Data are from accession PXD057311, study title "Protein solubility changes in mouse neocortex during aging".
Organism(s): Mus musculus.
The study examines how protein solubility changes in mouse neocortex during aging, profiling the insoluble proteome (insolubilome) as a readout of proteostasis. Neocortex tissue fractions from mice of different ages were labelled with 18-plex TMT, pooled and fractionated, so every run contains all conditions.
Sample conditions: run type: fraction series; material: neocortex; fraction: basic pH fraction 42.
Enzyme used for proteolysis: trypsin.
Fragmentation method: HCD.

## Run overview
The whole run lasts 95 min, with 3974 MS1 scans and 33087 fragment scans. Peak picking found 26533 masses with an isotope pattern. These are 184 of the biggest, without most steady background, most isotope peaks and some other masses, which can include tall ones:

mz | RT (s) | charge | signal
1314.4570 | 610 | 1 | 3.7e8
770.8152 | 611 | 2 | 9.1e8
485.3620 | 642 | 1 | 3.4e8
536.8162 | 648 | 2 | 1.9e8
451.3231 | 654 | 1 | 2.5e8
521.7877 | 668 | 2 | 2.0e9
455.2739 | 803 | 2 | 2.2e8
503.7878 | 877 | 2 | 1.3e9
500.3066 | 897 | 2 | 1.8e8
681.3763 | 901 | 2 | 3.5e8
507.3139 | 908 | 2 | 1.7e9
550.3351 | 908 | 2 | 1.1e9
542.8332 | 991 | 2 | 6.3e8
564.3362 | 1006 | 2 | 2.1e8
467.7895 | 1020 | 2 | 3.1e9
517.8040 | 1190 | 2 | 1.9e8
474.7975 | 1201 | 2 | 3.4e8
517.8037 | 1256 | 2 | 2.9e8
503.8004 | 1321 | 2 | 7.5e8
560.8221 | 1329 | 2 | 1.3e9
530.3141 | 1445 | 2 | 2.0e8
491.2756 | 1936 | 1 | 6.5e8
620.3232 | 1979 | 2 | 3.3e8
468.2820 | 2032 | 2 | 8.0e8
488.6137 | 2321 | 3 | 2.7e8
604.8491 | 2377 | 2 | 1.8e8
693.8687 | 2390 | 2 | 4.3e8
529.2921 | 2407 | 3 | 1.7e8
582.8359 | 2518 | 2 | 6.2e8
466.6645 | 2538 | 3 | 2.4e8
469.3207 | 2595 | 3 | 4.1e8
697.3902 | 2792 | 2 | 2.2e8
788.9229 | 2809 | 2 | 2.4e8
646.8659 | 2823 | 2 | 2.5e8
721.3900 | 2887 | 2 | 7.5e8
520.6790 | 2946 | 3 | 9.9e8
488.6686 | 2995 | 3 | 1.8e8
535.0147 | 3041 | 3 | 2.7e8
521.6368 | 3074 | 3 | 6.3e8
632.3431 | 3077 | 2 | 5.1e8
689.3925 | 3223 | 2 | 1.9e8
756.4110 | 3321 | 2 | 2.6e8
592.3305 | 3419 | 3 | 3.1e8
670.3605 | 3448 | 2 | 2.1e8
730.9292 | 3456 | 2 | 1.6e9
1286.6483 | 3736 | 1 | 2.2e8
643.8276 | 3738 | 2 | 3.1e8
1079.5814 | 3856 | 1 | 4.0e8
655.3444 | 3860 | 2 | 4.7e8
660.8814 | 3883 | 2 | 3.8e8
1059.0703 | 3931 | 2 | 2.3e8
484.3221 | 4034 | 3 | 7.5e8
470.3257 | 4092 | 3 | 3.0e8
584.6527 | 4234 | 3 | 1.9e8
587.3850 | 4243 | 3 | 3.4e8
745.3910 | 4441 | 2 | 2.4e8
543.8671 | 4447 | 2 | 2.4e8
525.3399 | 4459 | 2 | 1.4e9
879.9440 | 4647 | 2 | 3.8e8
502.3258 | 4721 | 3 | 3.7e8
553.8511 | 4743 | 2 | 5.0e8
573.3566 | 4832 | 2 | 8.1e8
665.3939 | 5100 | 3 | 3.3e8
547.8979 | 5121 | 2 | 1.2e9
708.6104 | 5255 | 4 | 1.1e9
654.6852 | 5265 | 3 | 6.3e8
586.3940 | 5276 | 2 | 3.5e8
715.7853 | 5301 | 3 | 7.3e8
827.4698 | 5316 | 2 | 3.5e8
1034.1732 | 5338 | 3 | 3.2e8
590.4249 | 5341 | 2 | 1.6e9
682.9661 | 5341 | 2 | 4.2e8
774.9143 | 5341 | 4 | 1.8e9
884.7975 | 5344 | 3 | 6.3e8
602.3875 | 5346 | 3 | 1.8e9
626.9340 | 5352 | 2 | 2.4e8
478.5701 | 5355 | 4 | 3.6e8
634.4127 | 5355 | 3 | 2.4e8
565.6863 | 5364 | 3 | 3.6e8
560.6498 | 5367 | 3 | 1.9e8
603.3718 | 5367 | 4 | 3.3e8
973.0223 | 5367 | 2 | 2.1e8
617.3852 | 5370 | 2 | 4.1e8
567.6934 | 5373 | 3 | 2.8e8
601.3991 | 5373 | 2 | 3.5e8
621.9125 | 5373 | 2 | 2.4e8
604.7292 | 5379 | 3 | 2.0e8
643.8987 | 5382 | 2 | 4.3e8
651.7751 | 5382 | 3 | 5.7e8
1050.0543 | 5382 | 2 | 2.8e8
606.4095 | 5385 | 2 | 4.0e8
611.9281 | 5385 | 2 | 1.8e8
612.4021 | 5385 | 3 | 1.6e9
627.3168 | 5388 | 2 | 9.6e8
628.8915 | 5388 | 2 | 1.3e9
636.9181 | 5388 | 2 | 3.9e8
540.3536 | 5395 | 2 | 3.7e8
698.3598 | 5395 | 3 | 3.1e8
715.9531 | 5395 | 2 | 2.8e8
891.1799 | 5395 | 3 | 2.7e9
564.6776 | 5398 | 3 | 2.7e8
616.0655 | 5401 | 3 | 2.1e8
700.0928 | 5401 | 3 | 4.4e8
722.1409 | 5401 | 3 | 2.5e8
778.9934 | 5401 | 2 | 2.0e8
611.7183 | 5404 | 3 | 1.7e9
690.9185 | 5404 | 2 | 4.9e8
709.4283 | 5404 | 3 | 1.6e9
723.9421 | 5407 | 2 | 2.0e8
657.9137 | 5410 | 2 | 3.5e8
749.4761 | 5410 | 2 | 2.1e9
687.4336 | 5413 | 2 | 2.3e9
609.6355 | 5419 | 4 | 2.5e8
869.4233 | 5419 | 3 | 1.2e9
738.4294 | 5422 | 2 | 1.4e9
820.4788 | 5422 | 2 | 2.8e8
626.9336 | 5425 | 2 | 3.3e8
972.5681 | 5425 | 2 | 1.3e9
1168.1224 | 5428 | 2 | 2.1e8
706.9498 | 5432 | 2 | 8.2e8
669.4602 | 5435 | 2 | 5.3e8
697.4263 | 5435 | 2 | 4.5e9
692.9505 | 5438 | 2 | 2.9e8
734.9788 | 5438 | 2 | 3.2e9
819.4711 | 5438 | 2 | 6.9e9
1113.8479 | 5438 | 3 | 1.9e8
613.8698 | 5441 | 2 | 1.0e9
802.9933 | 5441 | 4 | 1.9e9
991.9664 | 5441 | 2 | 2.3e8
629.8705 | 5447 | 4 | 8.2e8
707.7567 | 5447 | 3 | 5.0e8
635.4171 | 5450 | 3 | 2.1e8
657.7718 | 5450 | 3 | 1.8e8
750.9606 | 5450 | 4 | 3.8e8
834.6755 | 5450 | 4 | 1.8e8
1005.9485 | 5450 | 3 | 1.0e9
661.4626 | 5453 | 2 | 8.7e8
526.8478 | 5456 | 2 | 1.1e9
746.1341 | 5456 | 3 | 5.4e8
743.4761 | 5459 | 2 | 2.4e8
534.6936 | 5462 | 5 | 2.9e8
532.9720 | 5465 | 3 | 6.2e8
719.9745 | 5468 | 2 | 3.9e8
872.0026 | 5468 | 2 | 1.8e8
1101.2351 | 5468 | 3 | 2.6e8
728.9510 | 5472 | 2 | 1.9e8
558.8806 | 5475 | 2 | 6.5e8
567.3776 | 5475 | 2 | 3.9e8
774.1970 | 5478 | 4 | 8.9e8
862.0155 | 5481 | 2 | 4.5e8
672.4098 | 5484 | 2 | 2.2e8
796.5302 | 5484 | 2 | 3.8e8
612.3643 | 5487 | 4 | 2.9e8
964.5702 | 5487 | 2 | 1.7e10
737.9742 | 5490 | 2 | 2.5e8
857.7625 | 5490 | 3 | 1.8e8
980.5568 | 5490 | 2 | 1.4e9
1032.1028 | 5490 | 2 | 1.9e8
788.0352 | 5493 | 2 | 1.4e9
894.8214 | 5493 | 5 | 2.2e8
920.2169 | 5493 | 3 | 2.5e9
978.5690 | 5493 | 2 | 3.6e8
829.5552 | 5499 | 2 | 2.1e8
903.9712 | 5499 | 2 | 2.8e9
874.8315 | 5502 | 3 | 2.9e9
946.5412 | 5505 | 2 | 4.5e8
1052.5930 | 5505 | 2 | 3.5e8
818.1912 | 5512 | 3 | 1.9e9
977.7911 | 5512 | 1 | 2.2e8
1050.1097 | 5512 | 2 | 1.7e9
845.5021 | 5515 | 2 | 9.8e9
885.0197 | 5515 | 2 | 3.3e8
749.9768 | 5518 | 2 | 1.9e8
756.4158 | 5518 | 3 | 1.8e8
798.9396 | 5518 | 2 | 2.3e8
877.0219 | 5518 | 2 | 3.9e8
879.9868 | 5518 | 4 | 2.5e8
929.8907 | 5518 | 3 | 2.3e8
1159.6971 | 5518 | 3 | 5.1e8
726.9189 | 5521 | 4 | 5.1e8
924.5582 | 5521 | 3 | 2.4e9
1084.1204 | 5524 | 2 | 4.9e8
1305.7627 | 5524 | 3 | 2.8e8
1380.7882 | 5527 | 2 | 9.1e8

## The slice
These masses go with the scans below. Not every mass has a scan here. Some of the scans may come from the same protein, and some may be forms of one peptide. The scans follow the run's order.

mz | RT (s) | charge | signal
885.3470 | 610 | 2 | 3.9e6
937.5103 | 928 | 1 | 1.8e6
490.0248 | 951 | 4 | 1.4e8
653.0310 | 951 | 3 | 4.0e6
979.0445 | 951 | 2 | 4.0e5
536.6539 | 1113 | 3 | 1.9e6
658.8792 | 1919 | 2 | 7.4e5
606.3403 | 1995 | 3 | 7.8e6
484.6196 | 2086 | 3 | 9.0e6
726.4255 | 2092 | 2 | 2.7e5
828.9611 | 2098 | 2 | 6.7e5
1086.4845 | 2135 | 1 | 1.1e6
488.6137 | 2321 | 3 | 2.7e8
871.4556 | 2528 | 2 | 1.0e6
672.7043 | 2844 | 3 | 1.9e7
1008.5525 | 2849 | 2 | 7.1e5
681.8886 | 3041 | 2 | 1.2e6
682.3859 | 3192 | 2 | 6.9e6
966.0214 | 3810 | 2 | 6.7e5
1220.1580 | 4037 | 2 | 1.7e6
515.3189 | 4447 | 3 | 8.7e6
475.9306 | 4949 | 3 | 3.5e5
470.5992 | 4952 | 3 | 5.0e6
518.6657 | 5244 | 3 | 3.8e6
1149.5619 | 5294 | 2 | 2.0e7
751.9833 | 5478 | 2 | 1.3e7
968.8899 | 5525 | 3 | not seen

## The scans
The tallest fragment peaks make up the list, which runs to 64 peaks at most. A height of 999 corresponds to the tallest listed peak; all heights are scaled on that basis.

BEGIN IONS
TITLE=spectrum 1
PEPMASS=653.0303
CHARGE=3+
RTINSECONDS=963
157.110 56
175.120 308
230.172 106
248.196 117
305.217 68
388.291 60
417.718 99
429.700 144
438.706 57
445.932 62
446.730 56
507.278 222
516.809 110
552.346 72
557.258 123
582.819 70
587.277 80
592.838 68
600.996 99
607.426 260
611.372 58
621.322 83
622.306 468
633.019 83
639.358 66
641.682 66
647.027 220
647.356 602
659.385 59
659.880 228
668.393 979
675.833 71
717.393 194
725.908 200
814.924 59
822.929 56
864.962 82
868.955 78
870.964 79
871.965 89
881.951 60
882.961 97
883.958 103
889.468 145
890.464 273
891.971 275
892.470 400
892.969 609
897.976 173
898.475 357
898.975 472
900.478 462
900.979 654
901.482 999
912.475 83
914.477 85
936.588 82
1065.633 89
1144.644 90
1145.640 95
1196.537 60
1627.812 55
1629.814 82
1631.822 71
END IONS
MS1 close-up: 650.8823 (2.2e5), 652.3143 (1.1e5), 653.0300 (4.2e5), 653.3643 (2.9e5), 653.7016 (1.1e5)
Peptide matches: {"[+304.2071]-SDDNRESLEK[+304.2071]R": "near certain"}
From: UMP-CMP kinase (Cmpk1, Q9DBP5)
Peaks accounted for:
668.39	y8 2+
647.36	precursor-NH3 3+
622.31	b3
175.12	y1
607.43	y2
659.88	y8-NH3 2+
507.28	b2
647.03	precursor-H2O 3+
725.91	y9 2+
717.39	y9-NH3 2+
1065.63	y6
936.59	y5
675.83	b9 2+
305.22	tag ion
445.93	y8 3+
659.39	y8-H2O 2+
611.37	y7 2+
446.73	b5 2+
157.11	y1-H2O

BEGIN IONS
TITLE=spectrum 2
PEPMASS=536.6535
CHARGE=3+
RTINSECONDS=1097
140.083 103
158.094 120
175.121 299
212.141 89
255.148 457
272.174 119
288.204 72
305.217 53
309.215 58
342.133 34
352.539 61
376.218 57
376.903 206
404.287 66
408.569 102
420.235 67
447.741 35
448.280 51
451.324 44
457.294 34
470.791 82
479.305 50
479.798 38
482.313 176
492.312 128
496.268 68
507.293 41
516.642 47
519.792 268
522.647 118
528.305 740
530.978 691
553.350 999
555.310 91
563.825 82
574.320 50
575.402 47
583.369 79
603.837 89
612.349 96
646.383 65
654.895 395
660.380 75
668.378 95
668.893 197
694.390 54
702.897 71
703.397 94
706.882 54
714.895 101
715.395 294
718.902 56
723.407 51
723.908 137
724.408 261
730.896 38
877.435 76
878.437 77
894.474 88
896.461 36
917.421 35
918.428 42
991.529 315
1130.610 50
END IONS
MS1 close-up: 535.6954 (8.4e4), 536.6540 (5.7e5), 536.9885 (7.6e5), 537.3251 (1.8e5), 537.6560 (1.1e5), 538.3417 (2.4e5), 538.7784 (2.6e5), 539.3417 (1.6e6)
Peptide matches: {"[+304.2071]-RRPPEDAPLPR": "near certain"}
From: Immunoglobulin-like domain-containing receptor 2 (Ildr2, B5TVM2)
Peaks accounted for:
553.35	y5
528.31	b6 2+
530.98	precursor-NH3 3+
255.15	y2-NH3
991.53	y9
175.12	y1
519.79	b6-NH3 2+
668.89	b9 2+
482.31	y4
158.09	y1-NH3
272.17	y2
612.35	b8 2+
668.38	y6
555.31	b7-NH3 2+
603.84	b8-NH3 2+
894.47	y8
563.83	b7 2+
470.79	b5 2+
660.38	b9-NH3 2+
496.27	y9 2+
309.22	b2 2+
305.22	tag ion
574.32	y10 2+
1130.61	y10-NH3
447.74	y8 2+
342.13	PED internal

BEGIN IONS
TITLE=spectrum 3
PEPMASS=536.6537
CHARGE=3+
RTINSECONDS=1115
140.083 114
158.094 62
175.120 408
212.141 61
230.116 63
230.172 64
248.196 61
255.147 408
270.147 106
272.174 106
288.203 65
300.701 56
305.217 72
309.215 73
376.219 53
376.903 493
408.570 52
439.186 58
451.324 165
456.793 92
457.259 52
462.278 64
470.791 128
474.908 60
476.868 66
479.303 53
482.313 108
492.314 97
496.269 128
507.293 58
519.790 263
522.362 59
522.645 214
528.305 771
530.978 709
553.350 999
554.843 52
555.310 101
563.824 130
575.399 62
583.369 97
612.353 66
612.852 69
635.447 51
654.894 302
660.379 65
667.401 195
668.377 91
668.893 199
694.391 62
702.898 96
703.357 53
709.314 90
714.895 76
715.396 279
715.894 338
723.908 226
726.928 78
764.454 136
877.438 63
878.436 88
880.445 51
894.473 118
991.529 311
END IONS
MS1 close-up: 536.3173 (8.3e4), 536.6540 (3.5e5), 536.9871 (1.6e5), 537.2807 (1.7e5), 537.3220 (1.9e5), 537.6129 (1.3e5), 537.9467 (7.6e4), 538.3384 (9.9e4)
Same precursor as scan 2 and at about the same time. Shared peaks include scan 2's y1, y2, y4, y5, y6, y8, y9 and y9 2+.
Peptide matches: {"[+304.2071]-RRPPEDAPLPR": "near certain"}
From: Immunoglobulin-like domain-containing receptor 2 (Ildr2, B5TVM2)
Peaks accounted for:
553.35	y5
528.31	b6 2+
530.98	precursor-NH3 3+
175.12	y1
255.15	y2-NH3
991.53	y9
519.79	b6-NH3 2+
668.89	b9 2+
563.82	b7 2+
470.79	b5 2+
496.27	y9 2+
894.47	y8
482.31	y4
272.17	y2
555.31	b7-NH3 2+
668.38	y6
309.22	b2 2+
305.22	tag ion
612.85	b8 2+ iso1
612.35	b8 2+
660.38	b9-NH3 2+
462.28	b5-NH3 2+
158.09	y1-NH3
439.19	PPED internal
300.70	b2-NH3 2+

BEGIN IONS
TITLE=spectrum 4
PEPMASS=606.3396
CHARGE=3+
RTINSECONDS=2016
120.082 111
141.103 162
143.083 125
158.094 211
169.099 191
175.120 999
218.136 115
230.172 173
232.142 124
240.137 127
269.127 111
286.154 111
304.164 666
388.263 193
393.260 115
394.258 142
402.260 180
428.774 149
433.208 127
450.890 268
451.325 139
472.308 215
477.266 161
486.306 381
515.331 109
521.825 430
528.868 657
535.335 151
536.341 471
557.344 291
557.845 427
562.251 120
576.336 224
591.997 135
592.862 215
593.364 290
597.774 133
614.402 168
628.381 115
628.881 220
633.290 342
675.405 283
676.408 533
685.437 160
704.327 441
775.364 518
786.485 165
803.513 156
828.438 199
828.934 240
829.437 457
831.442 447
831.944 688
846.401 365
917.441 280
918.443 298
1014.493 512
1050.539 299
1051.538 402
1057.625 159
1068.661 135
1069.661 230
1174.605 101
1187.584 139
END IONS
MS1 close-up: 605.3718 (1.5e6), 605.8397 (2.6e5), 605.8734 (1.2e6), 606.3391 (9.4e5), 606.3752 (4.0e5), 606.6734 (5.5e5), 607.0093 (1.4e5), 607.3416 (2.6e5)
Peptide matches: {"[+304.2071]-RAVATPAAAAAEEER": "near certain"}
From: Large neutral amino acids transporter small subunit 1 (Slc7a5, Q9Z127)
Peaks accounted for:
175.12	y1
304.16	y2
775.36	y7
1014.49	y10
704.33	y6
521.83	b8 2+
486.31	b7 2+
846.40	y8
633.29	y5
918.44	y9 iso1
557.34	b9 2+
593.36	b10 2+ iso1
917.44	y9
592.86	b10 2+
158.09	y1-NH3
169.10	PA internal
402.26	b5 2+
614.40	b3-NH3
786.49	b5-NH3
141.10	PA-CO internal
685.44	b4-NH3
803.51	b5
240.14	PAA internal
433.21	y3
143.08	AA internal
562.25	y4
628.38	b11 2+
286.15	y2-H2O
515.33	b2-NH3

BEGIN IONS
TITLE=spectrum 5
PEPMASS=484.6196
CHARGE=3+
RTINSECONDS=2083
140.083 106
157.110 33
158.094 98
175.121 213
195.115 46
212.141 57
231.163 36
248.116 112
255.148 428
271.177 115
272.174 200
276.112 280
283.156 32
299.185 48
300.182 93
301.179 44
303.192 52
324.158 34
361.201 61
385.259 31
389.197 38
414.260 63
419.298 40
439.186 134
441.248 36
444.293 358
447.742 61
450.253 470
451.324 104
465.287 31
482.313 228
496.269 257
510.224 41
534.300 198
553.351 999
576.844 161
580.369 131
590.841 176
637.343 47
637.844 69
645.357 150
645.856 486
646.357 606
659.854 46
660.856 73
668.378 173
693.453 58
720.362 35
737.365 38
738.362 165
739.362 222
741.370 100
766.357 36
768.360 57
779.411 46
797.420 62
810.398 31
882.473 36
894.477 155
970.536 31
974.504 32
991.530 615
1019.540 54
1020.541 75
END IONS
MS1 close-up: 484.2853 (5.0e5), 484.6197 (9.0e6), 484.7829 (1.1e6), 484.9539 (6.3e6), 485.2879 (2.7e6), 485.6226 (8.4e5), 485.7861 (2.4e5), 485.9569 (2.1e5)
Relative to scan 2, this peptide measures about 156.10 Da lighter. The peaks in common include that scan's y2, y4, y5, y6, y8, y8 2+, y9 and y9 2+. Shifted by that mass, divided by the ion's charge: that scan's b2 2+ to 231.16 (b1 2+ here), b6 2+ to 450.25 (b5 2+ here), b8 2+ to 534.30 (b7 2+ here), b9 2+ to 590.84 (b8 2+ here).
Peptide matches: {"[+304.2071]-RPPEDAPLPR": "near certain"}
From: Immunoglobulin-like domain-containing receptor 2 (Ildr2, B5TVM2)
Peaks accounted for:
553.35	y5
991.53	y9
450.25	b5 2+
255.15	y2-NH3
496.27	y9 2+
482.31	y4
175.12	y1
272.17	y2
534.30	b7 2+
590.84	b8 2+
668.38	y6
894.48	y8
439.19	PPED internal
271.18	b2-NH3 2+
158.09	y1-NH3
797.42	y7
447.74	y8 2+
779.41	y7-H2O
195.12	PP internal
510.22	PPEDA internal
882.47	b5-NH3
441.25	b5-H2O 2+
231.16	b1 2+
324.16	PPE internal
157.11	y1-H2O
974.50	y9-NH3
385.26	y3
465.29	y4-NH3
970.54	b6

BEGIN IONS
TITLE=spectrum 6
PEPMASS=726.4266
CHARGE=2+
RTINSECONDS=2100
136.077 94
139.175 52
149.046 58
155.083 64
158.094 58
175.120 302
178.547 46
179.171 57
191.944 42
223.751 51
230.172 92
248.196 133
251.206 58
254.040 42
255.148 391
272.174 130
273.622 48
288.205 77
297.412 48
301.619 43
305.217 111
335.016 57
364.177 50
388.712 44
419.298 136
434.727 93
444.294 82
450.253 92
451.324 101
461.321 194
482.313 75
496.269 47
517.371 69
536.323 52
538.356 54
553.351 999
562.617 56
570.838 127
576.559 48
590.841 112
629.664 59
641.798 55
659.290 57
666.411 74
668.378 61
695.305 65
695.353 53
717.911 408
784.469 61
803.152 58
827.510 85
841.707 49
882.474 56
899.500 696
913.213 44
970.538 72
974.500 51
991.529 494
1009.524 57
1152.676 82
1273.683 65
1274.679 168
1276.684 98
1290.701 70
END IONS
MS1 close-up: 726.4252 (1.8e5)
The same neutral mass as scan 5, at another charge and at about the same time. Recurring here: scan 5's b8 2+, y1, y2, y4, y5, y6, y9 and y9 2+.
Peptide matches: {"[+304.2071]-RPPEDAPLPR": "near certain"}
From: Immunoglobulin-like domain-containing receptor 2 (Ildr2, B5TVM2)
Peaks accounted for:
553.35	y5
899.50	b5
991.53	y9
717.91	precursor-NH3 2+
255.15	y2-NH3
175.12	y1
461.32	b1
272.17	y2
590.84	b8 2+
305.22	tag ion
450.25	b5 2+
482.31	y4
970.54	b6
784.47	b4
668.38	y6
158.09	y1-NH3
882.47	b5-NH3
536.32	y5-NH3
974.50	y9-NH3
496.27	y9 2+

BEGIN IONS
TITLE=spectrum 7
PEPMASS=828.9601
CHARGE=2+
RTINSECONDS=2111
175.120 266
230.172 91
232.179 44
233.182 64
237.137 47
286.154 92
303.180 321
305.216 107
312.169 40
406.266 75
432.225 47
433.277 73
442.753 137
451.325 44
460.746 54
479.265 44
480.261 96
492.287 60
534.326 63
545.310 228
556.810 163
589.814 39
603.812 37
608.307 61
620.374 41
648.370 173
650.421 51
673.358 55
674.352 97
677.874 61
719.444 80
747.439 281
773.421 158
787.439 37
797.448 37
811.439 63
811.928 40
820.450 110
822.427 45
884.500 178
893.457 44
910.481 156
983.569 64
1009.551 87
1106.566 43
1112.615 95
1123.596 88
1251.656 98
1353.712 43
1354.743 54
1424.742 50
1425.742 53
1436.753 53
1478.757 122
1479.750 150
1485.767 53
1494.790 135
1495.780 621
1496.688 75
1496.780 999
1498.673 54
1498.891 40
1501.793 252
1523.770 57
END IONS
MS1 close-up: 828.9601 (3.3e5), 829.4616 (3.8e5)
Peptide matches: {"[+304.2071]-TQNVHVEIEQR": "near certain"}
From: Myosin phosphatase Rho-interacting protein (Mprip, P97434)
Peaks accounted for:
303.18	y2
747.44	b4
175.12	y1
545.31	y4
884.50	b5
648.37	b3
556.81	b7 2+
773.42	y6
910.48	y7
442.75	b5 2+
820.45	precursor-NH3 2+
305.22	tag ion
1251.66	y10
674.35	y5
1112.62	b7
286.15	y2-NH3
1123.60	y9
1009.55	y8
719.44	a4
406.27	b1
983.57	b6
534.33	b2
677.87	b9 2+
492.29	b6 2+
1354.74	b9
237.14	VH internal
432.23	y3
479.27	HVEI internal
893.46	y7-NH3
1106.57	y9-NH3
620.37	a3

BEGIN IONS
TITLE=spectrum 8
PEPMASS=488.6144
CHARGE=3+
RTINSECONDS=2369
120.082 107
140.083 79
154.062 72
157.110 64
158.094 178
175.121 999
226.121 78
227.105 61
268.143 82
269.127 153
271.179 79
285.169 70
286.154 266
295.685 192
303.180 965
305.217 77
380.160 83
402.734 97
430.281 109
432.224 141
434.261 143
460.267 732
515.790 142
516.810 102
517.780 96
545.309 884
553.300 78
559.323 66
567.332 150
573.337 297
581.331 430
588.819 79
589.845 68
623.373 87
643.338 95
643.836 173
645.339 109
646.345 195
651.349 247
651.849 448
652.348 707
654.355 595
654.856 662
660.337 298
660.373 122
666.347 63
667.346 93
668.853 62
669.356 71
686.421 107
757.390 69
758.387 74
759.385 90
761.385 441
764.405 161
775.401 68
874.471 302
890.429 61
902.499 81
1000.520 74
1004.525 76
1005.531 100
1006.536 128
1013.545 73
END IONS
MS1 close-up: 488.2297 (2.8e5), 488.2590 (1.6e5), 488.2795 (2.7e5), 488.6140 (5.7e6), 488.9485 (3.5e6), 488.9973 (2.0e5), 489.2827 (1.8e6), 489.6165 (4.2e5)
Peptide matches: {"[+304.2071]-ERLTDLEQR": "near certain"}
From: 1-phosphatidylinositol 4,5-bisphosphate phosphodiesterase gamma-1 (Plcg1, Q62077)
Peaks accounted for:
175.12	y1
303.18	y2
545.31	y4
460.27	b5 2+
761.39	y6
581.33	b7 2+
874.47	y7
660.34	y5
573.34	b2-NH3
286.15	y2-NH3
295.69	b2 2+
158.09	y1-NH3
434.26	b1
515.79	y8 2+
432.22	y3
686.42	b3-NH3
516.81	b6 2+
902.50	b5-NH3
305.22	tag ion
1013.55	y8-NH3
285.17	y2-H2O
157.11	y1-H2O
Further peaks fit a co-eluting peptide: [+304.2071]-LRDDTEAAIR [z=3] - y4 430.28, y5 559.32, y6 660.37, y7 775.40, y8 890.43

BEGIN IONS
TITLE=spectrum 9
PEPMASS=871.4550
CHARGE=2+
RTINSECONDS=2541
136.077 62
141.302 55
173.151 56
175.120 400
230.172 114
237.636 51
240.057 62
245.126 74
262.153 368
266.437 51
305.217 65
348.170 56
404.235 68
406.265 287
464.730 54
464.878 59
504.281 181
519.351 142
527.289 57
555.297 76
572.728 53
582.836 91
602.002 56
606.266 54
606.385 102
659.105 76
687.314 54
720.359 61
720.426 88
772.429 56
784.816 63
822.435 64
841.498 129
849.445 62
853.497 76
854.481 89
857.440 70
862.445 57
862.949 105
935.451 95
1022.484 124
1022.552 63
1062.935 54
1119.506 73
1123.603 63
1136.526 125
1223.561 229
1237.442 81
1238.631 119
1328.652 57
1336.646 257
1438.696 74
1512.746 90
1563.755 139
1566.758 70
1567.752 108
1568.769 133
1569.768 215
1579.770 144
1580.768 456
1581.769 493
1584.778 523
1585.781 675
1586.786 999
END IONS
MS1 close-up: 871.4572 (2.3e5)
Peptide matches: {"[+304.2071]-TLSNSSQSELESR": "near certain"}
From: Golgin subfamily A member 5 (Golga5, Q9QYE6)
Peaks accounted for:
175.12	y1
262.15	y2
406.27	b1
1336.65	y12
1223.56	y11
504.28	y4
519.35	b2
1136.53	y10
1022.48	y9
1238.63	b9
862.95	precursor-NH3 2+
606.39	b3
935.45	y8
720.43	b4
245.13	y2-NH3
1119.51	y10-NH3
305.22	tag ion
1022.55	b7
720.36	y6
862.45	precursor-H2O 2+

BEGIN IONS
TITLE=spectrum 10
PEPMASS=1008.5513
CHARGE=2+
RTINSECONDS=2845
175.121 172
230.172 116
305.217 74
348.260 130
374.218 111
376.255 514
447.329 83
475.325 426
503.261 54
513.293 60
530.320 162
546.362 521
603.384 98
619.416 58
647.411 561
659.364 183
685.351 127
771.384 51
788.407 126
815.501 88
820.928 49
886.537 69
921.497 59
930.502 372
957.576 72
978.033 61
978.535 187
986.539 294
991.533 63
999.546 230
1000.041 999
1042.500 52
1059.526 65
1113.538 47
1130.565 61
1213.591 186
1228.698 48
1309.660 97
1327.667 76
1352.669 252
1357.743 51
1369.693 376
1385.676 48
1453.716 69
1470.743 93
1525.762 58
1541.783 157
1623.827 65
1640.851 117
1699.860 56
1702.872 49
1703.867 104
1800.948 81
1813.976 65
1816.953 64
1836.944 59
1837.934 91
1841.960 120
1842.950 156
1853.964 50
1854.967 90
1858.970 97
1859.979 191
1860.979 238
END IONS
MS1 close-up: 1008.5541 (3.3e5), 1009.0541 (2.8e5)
Peptide matches: {"[+304.2071]-AVATPAAAAAEEERQAR": "near certain"}
From: Large neutral amino acids transporter small subunit 1 (Slc7a5, Q9Z127)
Peaks accounted for:
1000.04	precursor-NH3 2+
647.41	b4
546.36	b3
376.26	b1
475.33	b2
1369.69	y13
1352.67	y13-NH3
999.55	precursor-H2O 2+
659.36	y5
175.12	y1
530.32	y4
1541.78	y15
348.26	a1
685.35	y13 2+
788.41	y6
1640.85	y16
374.22	y3
1470.74	y14
815.50	b6
447.33	a2
305.22	tag ion
957.58	b8
886.54	b7
1453.72	y14-NH3
1059.53	y9
1623.83	y16-NH3
1130.57	y10
513.29	y4-NH3
921.50	b16 2+
619.42	a4
1042.50	y9-NH3
1357.74	b12
820.93	y16 2+
1228.70	b11
1113.54	y10-NH3

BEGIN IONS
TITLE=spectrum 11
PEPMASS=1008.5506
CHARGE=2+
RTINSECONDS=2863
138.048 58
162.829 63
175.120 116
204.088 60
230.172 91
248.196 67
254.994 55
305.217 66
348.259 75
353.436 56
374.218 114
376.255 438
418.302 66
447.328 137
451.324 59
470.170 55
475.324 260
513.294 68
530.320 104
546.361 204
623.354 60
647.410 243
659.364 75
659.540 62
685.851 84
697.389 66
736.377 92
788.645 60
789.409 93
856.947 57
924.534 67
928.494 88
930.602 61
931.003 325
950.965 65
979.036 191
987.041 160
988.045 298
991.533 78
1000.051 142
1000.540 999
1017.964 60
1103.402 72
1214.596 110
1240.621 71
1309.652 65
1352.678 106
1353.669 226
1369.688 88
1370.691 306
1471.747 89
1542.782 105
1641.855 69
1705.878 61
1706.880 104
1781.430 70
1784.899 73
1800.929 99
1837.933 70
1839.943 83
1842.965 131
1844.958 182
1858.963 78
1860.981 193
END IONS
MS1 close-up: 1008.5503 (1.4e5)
Same precursor as scan 10 and at about the same time. The peaks in common include that scan's b2, b3, b4, y1, y3, y4, y5 and y13.
Peptide matches: {"[+304.2071]-AVATPAAAAAEEERQAR": "near certain"}
From: Large neutral amino acids transporter small subunit 1 (Slc7a5, Q9Z127)
Peaks accounted for:
376.26	b1
475.32	b2
647.41	b4
546.36	b3
447.33	a2
175.12	y1
374.22	y3
1352.68	y13-NH3
530.32	y4
1369.69	y13
659.36	y5
348.26	a1
513.29	y4-NH3
305.22	tag ion

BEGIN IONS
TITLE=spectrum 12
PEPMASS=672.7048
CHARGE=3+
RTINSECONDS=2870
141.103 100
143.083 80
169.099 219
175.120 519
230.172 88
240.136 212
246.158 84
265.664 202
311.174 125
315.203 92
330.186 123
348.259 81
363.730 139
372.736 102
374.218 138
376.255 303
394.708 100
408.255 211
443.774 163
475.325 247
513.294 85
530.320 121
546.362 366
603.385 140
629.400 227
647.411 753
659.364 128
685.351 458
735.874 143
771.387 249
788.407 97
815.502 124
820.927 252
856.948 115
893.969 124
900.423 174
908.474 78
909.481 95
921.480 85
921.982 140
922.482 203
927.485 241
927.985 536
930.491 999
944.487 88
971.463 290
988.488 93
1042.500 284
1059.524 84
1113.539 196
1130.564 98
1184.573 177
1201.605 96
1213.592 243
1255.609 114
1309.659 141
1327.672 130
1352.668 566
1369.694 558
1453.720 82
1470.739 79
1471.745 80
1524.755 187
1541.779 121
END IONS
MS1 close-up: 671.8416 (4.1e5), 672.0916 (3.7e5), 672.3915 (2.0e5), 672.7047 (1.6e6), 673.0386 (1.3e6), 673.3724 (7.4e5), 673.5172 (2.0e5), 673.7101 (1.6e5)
The same neutral mass as scan 10, at another charge and at about the same time. Shared peaks include that scan's y6, y9, y10, y13, y13 2+, y14, y15 and y16 2+.
Peptide matches: {"[+304.2071]-AVATPAAAAAEEERQAR": "near certain"}
From: Large neutral amino acids transporter small subunit 1 (Slc7a5, Q9Z127)
Peaks accounted for:
647.41	b4
1352.67	y13-NH3
1369.69	y13
175.12	y1
685.35	y13 2+
546.36	b3
376.26	b1
971.46	y8-NH3
1042.50	y9-NH3
820.93	y16 2+
771.39	y15 2+
475.33	b2
629.40	b4-H2O
169.10	PA internal
240.14	PAA internal
265.66	y4 2+
1113.54	y10-NH3
1524.76	y15-NH3
1184.57	y11-NH3
900.42	y7-NH3
735.87	y14 2+
374.22	y3
659.36	y5
311.17	PAAA internal
815.50	b6
330.19	y5 2+
1541.78	y15
530.32	y4
1255.61	y12-NH3
141.10	PA-CO internal
394.71	y6 2+
1130.56	y10
788.41	y6
1201.61	y11
988.49	y8
513.29	y4-NH3
246.16	y2
1059.52	y9
1453.72	y14-NH3
348.26	a1
1471.75	y14 iso1
143.08	AA internal
1470.74	y14

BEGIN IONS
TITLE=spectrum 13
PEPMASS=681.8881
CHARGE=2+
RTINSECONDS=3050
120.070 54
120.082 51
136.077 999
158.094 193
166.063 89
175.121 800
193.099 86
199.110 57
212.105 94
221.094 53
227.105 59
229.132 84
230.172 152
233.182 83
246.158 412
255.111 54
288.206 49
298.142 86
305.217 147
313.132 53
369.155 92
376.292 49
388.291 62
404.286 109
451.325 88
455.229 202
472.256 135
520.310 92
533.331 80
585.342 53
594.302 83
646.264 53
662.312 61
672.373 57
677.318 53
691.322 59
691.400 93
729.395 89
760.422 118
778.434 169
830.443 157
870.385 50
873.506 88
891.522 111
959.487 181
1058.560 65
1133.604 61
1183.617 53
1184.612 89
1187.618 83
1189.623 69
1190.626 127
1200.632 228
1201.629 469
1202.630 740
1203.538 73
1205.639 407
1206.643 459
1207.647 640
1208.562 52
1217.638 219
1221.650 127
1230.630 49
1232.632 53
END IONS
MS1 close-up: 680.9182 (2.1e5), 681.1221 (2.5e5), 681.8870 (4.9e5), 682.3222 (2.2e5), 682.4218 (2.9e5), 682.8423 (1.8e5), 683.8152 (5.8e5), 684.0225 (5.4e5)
Peptide matches: {"[+304.2071]-VEASSLPEAR": "near certain"}
From: La-related protein 7 (Larp7, Q05CL8)
Peaks accounted for:
175.12	y1
246.16	y2
455.23	y4-NH3
158.09	y1-NH3
959.49	y9
778.43	b5
830.44	y8
305.22	tag ion
472.26	y4
760.42	b5-H2O
891.52	b6
404.29	b1
691.40	b4
873.51	b6-H2O
298.14	PEA internal
229.13	y2-NH3
533.33	b2
672.37	y6
585.34	y5
376.29	a1

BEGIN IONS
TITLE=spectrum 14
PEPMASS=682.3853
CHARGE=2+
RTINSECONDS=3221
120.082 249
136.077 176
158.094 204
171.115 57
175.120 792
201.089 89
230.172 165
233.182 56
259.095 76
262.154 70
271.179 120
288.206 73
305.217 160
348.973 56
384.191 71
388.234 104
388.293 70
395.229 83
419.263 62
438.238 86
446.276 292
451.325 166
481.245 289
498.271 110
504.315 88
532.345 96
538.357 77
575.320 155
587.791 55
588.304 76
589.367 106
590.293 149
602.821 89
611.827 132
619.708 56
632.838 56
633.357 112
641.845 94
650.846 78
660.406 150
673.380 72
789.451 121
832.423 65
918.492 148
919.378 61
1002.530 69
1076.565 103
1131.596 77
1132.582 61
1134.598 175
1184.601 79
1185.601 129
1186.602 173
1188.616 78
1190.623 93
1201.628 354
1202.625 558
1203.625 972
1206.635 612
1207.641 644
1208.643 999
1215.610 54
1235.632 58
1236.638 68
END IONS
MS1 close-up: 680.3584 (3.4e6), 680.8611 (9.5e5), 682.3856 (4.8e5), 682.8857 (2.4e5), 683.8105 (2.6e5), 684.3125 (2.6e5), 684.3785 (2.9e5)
Peptide matches: {"[+304.2071]-GGLGAEEASLR": "near certain"}
From: Probable G-protein coupled receptor 162 (Gpr162, Q3UN16)
Peaks accounted for:
175.12	y1
446.28	y4
158.09	y1-NH3
305.22	tag ion
575.32	y5
660.41	b5
918.49	b7
789.45	b6
271.18	y2-NH3
589.37	b4
1076.57	b9
532.35	b3
288.21	y2
673.38	precursor-H2O 2+
1002.53	y10
832.42	y8
419.26	b2

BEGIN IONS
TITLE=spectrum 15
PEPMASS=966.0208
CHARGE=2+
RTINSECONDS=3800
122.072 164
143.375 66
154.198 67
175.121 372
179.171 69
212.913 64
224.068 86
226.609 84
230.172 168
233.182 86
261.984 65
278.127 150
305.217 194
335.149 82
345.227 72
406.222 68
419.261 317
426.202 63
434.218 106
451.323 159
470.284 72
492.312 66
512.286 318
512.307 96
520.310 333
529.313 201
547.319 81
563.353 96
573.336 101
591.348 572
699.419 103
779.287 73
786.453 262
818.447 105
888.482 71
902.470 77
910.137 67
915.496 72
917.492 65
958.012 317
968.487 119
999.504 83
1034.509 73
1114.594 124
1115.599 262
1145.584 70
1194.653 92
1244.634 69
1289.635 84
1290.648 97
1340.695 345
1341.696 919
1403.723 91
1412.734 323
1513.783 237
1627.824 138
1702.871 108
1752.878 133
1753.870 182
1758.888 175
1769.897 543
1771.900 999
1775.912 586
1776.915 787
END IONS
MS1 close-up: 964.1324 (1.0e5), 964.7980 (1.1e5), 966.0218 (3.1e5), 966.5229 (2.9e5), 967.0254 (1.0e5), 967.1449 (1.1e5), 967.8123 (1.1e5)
Peptide matches: {"[+304.2071]-NTAPEAQESGLPSGLR": "near certain"}
From: Ankyrin repeat domain 34A (Ankrd34a, B2RW11)
Peaks accounted for:
591.35	b3
175.12	y1
1340.70	y13
520.31	b2
512.29	y5-NH3
419.26	b1
786.45	y8
529.31	y5
305.22	tag ion
1114.59	y11
699.42	y7
573.34	b3-H2O
1290.65	b10 iso1
563.35	a3
1289.64	b10
915.50	y9
345.23	y3
888.48	b6
1145.58	b8
492.31	a2
426.20	PEAQ internal

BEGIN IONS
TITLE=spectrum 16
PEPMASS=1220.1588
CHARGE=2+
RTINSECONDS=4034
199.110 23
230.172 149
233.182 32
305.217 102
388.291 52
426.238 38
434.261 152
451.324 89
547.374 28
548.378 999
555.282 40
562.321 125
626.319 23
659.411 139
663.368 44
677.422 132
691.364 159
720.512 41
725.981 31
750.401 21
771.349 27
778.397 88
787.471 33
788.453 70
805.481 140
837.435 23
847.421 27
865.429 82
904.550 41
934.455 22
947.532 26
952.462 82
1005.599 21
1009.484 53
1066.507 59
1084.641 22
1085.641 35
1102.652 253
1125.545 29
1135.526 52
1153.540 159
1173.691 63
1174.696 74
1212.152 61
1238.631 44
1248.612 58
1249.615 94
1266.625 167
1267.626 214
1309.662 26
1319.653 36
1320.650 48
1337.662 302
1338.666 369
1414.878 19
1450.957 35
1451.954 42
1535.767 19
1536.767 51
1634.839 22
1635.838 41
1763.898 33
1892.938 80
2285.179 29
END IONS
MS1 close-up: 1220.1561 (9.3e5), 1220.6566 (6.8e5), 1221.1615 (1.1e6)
Peptide matches: {"[+304.2071]-EQESSSGGSLAPTVQEPK[+304.2071]": "near certain"}
From: Protein disulfide-isomerase TMX3 (Tmx3, Q8BXZ1)
Peaks accounted for:
548.38	y2
1338.67	b11 iso1
1337.66	b11
1102.65	y7
1267.63	b10 iso1
1266.63	b10
691.36	b3
1153.54	b9
434.26	b1
805.48	y4
659.41	y3-H2O
677.42	y3
562.32	b2
305.22	tag ion
451.32	y1
778.40	b4
865.43	b5
952.46	b6
1174.70	y8 iso1
788.45	y4-NH3
1173.69	y8
1066.51	b8
1248.61	b10-H2O
1009.48	b7
1135.53	b9-H2O
1320.65	b11-H2O iso1
663.37	a3
1238.63	a10
1635.84	b14 iso1
904.55	y5
555.28	PTVQE internal
426.24	PTVQ internal
1319.65	b11-H2O
787.47	y4-H2O
1125.55	a9
847.42	b5-H2O
1309.66	a11
837.44	a5
199.11	PT internal
934.46	b6-H2O
1634.84	b14
1084.64	y7-H2O
1005.60	y6
750.40	a4
1535.77	b13

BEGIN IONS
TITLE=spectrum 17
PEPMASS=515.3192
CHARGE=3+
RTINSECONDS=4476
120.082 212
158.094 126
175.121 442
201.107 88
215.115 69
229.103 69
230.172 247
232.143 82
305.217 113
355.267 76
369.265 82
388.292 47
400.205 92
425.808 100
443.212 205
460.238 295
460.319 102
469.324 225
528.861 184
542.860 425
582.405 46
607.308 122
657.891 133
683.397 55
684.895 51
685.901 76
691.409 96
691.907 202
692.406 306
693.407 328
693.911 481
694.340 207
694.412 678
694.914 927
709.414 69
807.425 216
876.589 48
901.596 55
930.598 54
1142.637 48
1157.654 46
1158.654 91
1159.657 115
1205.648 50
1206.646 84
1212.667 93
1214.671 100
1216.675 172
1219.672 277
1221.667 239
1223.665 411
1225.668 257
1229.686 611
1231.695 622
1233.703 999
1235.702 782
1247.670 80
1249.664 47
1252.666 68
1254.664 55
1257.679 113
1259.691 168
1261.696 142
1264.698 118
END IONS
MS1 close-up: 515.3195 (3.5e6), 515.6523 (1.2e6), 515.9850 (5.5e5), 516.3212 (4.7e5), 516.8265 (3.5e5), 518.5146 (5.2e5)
Peptide matches: {"[+304.2071]-K[+304.2071]LSFPMGR": "near certain"}
From: Synaptojanin-1 (Synj1, Q8CHC4)
Peaks accounted for:
175.12	y1
542.86	b4 2+
460.24	y4
469.32	b3 2+
807.43	y7
120.08	imm F
694.34	y6
443.21	y4-NH3
158.09	y1-NH3
607.31	y5
305.22	tag ion
460.32	b3-H2O 2+
425.81	b2 2+
232.14	y2
369.27	b1 2+
215.12	y2-NH3

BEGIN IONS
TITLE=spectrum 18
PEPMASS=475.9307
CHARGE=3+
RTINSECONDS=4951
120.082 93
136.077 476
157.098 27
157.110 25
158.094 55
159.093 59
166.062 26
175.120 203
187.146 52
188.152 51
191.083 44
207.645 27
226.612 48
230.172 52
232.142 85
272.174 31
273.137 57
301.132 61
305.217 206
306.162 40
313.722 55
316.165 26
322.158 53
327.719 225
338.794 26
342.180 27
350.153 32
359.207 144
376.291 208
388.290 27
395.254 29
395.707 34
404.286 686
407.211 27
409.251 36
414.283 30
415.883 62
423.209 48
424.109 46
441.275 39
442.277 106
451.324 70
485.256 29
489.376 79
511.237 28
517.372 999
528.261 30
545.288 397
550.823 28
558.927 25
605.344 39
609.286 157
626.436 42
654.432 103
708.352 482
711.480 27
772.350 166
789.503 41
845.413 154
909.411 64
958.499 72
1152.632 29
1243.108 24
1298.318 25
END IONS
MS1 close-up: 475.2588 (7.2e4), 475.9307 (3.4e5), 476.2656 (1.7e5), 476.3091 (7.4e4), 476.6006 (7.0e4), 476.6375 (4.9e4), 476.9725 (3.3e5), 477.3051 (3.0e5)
Peptide matches: {"[+304.2071]-VLHYWTM[+15.9949]R": "near certain"}
From: Triple functional domain protein (Trio, Q0KL02)
Peaks accounted for:
517.37	b2
404.29	b1
708.35	y5-CH4SO
136.08	imm Y
545.29	y4-CH4SO
327.72	b3 2+
376.29	a1
305.22	tag ion
175.12	y1
772.35	y5
609.29	y4
845.41	y6-CH4SO
359.21	y3-CH4SO
654.43	b3
489.38	a2
958.50	y7-CH4SO
909.41	y6
301.13	HY internal
159.09	imm W
273.14	HY-CO internal
158.09	y1-NH3
322.16	y2
423.21	y3
626.44	a3
409.25	b4 2+
350.15	YW internal
157.11	y1-H2O

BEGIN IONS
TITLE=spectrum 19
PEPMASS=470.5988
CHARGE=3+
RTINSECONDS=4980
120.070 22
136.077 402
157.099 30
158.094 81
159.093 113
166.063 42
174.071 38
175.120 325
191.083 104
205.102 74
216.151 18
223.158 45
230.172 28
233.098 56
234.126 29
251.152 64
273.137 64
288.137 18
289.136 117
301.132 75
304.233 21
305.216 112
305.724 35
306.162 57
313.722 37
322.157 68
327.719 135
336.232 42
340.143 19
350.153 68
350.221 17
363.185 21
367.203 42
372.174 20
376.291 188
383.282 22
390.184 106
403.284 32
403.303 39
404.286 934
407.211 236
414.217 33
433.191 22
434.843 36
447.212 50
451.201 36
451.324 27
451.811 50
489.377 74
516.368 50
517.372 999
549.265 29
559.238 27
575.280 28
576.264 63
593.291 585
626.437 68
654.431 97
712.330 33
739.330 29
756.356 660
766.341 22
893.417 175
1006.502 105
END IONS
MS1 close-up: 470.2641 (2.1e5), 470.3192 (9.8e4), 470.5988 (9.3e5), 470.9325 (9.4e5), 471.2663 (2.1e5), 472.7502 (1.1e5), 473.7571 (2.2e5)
Relative to scan 18, this peptide measures about 16.00 Da lighter. Shared peaks include scan 18's b1, b2, b3, b3 2+ and y1. Shifted by that mass: scan 18's y2 to 306.16, y3 to 407.21, y4 to 593.29, y5 to 756.36, y6 to 893.42.
Peptide matches: {"[+304.2071]-VLHYWTMR": "near certain"}
From: Triple functional domain protein (Trio, Q0KL02)
Peaks accounted for:
517.37	b2
404.29	b1
756.36	y5
593.29	y4
136.08	imm Y
175.12	y1
407.21	y3
376.29	a1
893.42	y6
327.72	b3 2+
289.14	y2-NH3
159.09	imm W
305.22	tag ion
390.18	y3-NH3
1006.50	y7
654.43	b3
158.09	y1-NH3
301.13	HY internal
205.10	TM-CO internal
489.38	a2
626.44	a3
322.16	YW-CO internal
350.15	YW internal
273.14	HY-CO internal
251.15	LH internal
576.26	y4-NH3
306.16	y2
233.10	TM internal
447.21	y6 2+
223.16	LH-CO internal
451.20	YWT internal
414.22	LHY internal
739.33	y5-NH3
575.28	y4-H2O
433.19	YWT-H2O internal
288.14	WT internal

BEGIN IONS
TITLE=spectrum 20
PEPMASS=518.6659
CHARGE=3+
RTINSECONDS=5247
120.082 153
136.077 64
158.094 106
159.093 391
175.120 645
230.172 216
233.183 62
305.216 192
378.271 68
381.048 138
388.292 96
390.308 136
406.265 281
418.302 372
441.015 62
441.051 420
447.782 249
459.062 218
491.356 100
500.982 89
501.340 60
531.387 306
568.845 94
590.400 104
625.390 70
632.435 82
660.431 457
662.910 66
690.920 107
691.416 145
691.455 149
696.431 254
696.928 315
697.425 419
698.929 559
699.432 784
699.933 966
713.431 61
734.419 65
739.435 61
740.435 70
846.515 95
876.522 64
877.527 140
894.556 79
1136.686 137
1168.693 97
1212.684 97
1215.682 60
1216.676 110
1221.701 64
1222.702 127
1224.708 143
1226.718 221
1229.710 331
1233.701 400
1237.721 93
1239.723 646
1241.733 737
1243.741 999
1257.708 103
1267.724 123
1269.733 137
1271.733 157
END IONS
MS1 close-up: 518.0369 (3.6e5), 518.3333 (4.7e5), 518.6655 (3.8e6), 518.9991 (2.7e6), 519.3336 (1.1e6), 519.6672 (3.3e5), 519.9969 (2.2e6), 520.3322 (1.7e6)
Peptide matches: {"[+304.2071]-LLEWTK[+304.2071]R": "near certain"}
From: Leukocyte elastase inhibitor A (Serpinb1a, Q9D154)
Peaks accounted for:
175.12	y1
660.43	b3
159.09	imm W
418.30	b1
531.39	b2
447.78	y4 2+
305.22	tag ion
691.46	y3-NH3
877.53	y4-NH3
1136.69	y6
390.31	a1
158.09	y1-NH3
590.40	y2-NH3
846.52	b4
568.85	y6 2+
632.44	a3
894.56	y4

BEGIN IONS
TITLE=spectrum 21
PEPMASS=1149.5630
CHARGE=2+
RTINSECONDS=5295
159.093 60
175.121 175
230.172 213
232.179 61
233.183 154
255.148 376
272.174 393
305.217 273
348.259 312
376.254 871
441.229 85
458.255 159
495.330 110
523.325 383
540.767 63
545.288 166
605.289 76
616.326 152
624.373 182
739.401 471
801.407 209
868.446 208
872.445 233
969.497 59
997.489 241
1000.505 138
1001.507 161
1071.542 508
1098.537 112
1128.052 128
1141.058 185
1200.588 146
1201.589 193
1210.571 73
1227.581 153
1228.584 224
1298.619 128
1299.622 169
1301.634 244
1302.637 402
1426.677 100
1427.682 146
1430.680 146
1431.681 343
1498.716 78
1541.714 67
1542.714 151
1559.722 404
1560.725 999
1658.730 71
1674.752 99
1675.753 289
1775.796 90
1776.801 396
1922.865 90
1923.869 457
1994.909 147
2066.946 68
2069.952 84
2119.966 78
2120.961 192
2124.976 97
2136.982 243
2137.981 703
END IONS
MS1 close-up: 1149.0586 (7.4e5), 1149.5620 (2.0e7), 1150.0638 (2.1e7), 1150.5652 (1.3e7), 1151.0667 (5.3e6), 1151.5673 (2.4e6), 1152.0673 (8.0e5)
Peptide matches: {"[+304.2071]-AFTDEETEAQAGQASWPR": "near certain"}
From: Dystrophia myotonica WD repeat-containing protein (Dmwd, Q08274)
Peaks accounted for:
376.25	b1
1071.54	y10
739.40	b4
1559.72	y14
272.17	y2
523.33	b2
255.15	y2-NH3
348.26	a1
305.22	tag ion
1301.63	y12
997.49	b6
872.45	y8
1228.58	b8 iso1
801.41	y7
868.45	b5
1201.59	y11 iso1
1141.06	precursor-NH3 2+
624.37	b3
175.12	y1
1299.62	b9 iso1
545.29	y4
1001.51	y9 iso1
458.26	y3
1227.58	b8
616.33	y5
1427.68	b10 iso1
1200.59	y11
1430.68	y13
1000.51	y9
1298.62	b9
1098.54	b7
495.33	a2
1426.68	b10
1674.75	y15
1775.80	y16
1922.87	y17
441.23	y3-NH3
1541.71	y14-H2O
159.09	imm W
969.50	a6

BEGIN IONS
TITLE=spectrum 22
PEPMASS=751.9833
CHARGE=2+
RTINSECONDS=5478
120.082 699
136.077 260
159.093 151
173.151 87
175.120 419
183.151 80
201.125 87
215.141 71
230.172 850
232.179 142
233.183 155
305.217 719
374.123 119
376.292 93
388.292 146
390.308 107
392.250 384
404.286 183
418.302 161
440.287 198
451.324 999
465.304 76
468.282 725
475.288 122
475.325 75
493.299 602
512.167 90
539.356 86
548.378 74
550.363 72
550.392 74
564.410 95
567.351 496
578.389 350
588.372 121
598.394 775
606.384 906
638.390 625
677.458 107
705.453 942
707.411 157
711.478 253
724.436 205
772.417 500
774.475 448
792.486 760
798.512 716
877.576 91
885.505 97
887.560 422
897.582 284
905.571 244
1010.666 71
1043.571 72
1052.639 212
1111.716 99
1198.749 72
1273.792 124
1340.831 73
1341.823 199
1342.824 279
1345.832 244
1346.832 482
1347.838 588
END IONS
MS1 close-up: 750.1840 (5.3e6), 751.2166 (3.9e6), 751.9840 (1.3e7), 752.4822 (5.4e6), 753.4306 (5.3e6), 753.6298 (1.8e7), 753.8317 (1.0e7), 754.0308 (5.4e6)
Peptide matches: {"[+304.2071]-STIVSIFK[+304.2071]": "near certain"}
From: Protein disulfide-isomerase TMX3 (Tmx3, Q8BXZ1)
Peaks accounted for:
451.32	y1
705.45	b4
606.38	b3
598.39	y2
792.49	b5
305.22	tag ion
798.51	y4
120.08	imm F
493.30	b2
774.48	b5-H2O
887.56	b6-H2O
392.25	b1
578.39	a3
897.58	y5
711.48	y3
905.57	b6
1052.64	b7
440.29	y5-H2O 2+
475.29	b2-H2O
588.37	b3-H2O
677.46	a4
1111.72	y7
877.58	a6
201.13	SI internal
465.30	a2
215.14	TI internal
1010.67	y6

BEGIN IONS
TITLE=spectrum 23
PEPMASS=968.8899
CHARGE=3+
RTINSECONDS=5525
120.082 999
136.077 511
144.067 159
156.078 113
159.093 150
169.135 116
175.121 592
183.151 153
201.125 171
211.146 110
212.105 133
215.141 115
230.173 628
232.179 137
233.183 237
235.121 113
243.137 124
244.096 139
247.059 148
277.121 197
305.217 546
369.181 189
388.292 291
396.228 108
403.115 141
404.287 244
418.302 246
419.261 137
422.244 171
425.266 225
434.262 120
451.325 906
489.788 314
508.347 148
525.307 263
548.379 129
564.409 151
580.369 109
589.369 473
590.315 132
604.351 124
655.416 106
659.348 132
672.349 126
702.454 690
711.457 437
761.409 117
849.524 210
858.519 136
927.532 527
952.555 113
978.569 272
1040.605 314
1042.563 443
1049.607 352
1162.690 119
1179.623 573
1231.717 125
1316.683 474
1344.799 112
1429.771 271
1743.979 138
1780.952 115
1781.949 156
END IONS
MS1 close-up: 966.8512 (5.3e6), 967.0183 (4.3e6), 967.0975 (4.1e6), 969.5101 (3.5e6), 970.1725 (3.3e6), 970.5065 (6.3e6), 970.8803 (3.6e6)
Peptide matches: {"[+304.2071]-NAVLFEAISLIIHHDSEPNLLVR": "near certain"}
From: AP-2 complex subunit alpha-2 (Ap2a2, P17427)
Peaks accounted for:
120.08	imm F
702.45	b4
175.12	y1
1179.62	y10
305.22	tag ion
927.53	y8
1316.68	y11
589.37	b3
1042.56	y9
711.46	y6
1049.61	b7
978.57	b6
1429.77	y12
849.52	b5
277.12	FE internal
201.13	IS internal
419.26	b1
212.11	PN internal
590.32	y10 2+
1231.72	b9-H2O
1162.69	b8
1344.80	b10-H2O

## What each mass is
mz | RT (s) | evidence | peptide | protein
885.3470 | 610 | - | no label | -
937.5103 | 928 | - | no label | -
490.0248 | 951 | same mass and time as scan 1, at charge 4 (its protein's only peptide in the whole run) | [+304.2071]-SDDNRESLEK[+304.2071]R | Cmpk1 (rests on one peptide)
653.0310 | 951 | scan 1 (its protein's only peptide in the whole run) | [+304.2071]-SDDNRESLEK[+304.2071]R | Cmpk1 (rests on one peptide)
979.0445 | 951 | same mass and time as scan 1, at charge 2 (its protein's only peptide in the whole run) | [+304.2071]-SDDNRESLEK[+304.2071]R | Cmpk1 (rests on one peptide)
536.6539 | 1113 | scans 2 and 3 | [+304.2071]-RRPPEDAPLPR | Ildr2
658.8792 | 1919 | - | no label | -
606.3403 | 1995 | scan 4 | [+304.2071]-RAVATPAAAAAEEER | Slc7a5
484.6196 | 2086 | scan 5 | [+304.2071]-RPPEDAPLPR | Ildr2
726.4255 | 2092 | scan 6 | [+304.2071]-RPPEDAPLPR | Ildr2
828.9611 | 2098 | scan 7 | [+304.2071]-TQNVHVEIEQR | Mprip
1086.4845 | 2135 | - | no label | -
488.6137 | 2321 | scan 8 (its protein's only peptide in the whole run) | [+304.2071]-ERLTDLEQR | Plcg1 (rests on one peptide)
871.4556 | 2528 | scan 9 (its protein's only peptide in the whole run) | [+304.2071]-TLSNSSQSELESR | Golga5 (rests on one peptide)
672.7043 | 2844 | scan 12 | [+304.2071]-AVATPAAAAAEEERQAR | Slc7a5
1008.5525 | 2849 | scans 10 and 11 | [+304.2071]-AVATPAAAAAEEERQAR | Slc7a5
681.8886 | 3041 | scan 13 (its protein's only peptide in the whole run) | [+304.2071]-VEASSLPEAR | Larp7 (rests on one peptide)
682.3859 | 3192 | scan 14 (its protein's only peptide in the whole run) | [+304.2071]-GGLGAEEASLR | Gpr162 (rests on one peptide)
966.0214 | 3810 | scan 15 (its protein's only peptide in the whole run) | [+304.2071]-NTAPEAQESGLPSGLR | Ankrd34a (rests on one peptide)
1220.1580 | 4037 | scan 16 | [+304.2071]-EQESSSGGSLAPTVQEPK[+304.2071] | Tmx3
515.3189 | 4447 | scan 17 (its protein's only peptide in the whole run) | [+304.2071]-K[+304.2071]LSFPMGR | Synj1 (rests on one peptide)
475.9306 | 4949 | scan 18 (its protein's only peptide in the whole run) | [+304.2071]-VLHYWTM[+15.9949]R | Trio (rests on one peptide)
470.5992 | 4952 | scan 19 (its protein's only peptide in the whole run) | [+304.2071]-VLHYWTMR | Trio (rests on one peptide)
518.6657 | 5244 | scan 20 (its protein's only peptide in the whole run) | [+304.2071]-LLEWTK[+304.2071]R | Serpinb1a (rests on one peptide)
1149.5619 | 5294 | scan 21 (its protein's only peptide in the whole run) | [+304.2071]-AFTDEETEAQAGQASWPR | Dmwd (rests on one peptide)
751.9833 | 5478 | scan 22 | [+304.2071]-STIVSIFK[+304.2071] | Tmx3
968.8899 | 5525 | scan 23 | [+304.2071]-NAVLFEAISLIIHHDSEPNLLVR | Ap2a2

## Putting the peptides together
- Scans 2, 3, 5 and 6: 2 peptides of Immunoglobulin-like domain-containing receptor 2 (Ildr2, B5TVM2). These scans cover residues 517-527 of its 661 residues.
- Scans 4, 10, 11 and 12: 2 peptides of Large neutral amino acids transporter small subunit 1 (Slc7a5, Q9Z127). These scans cover residues 9-26 of its 512 residues.
- Scans 16 and 22: 2 peptides of Protein disulfide-isomerase TMX3 (Tmx3, Q8BXZ1). These scans cover residues 368-375 and 431-448 of its 456 residues.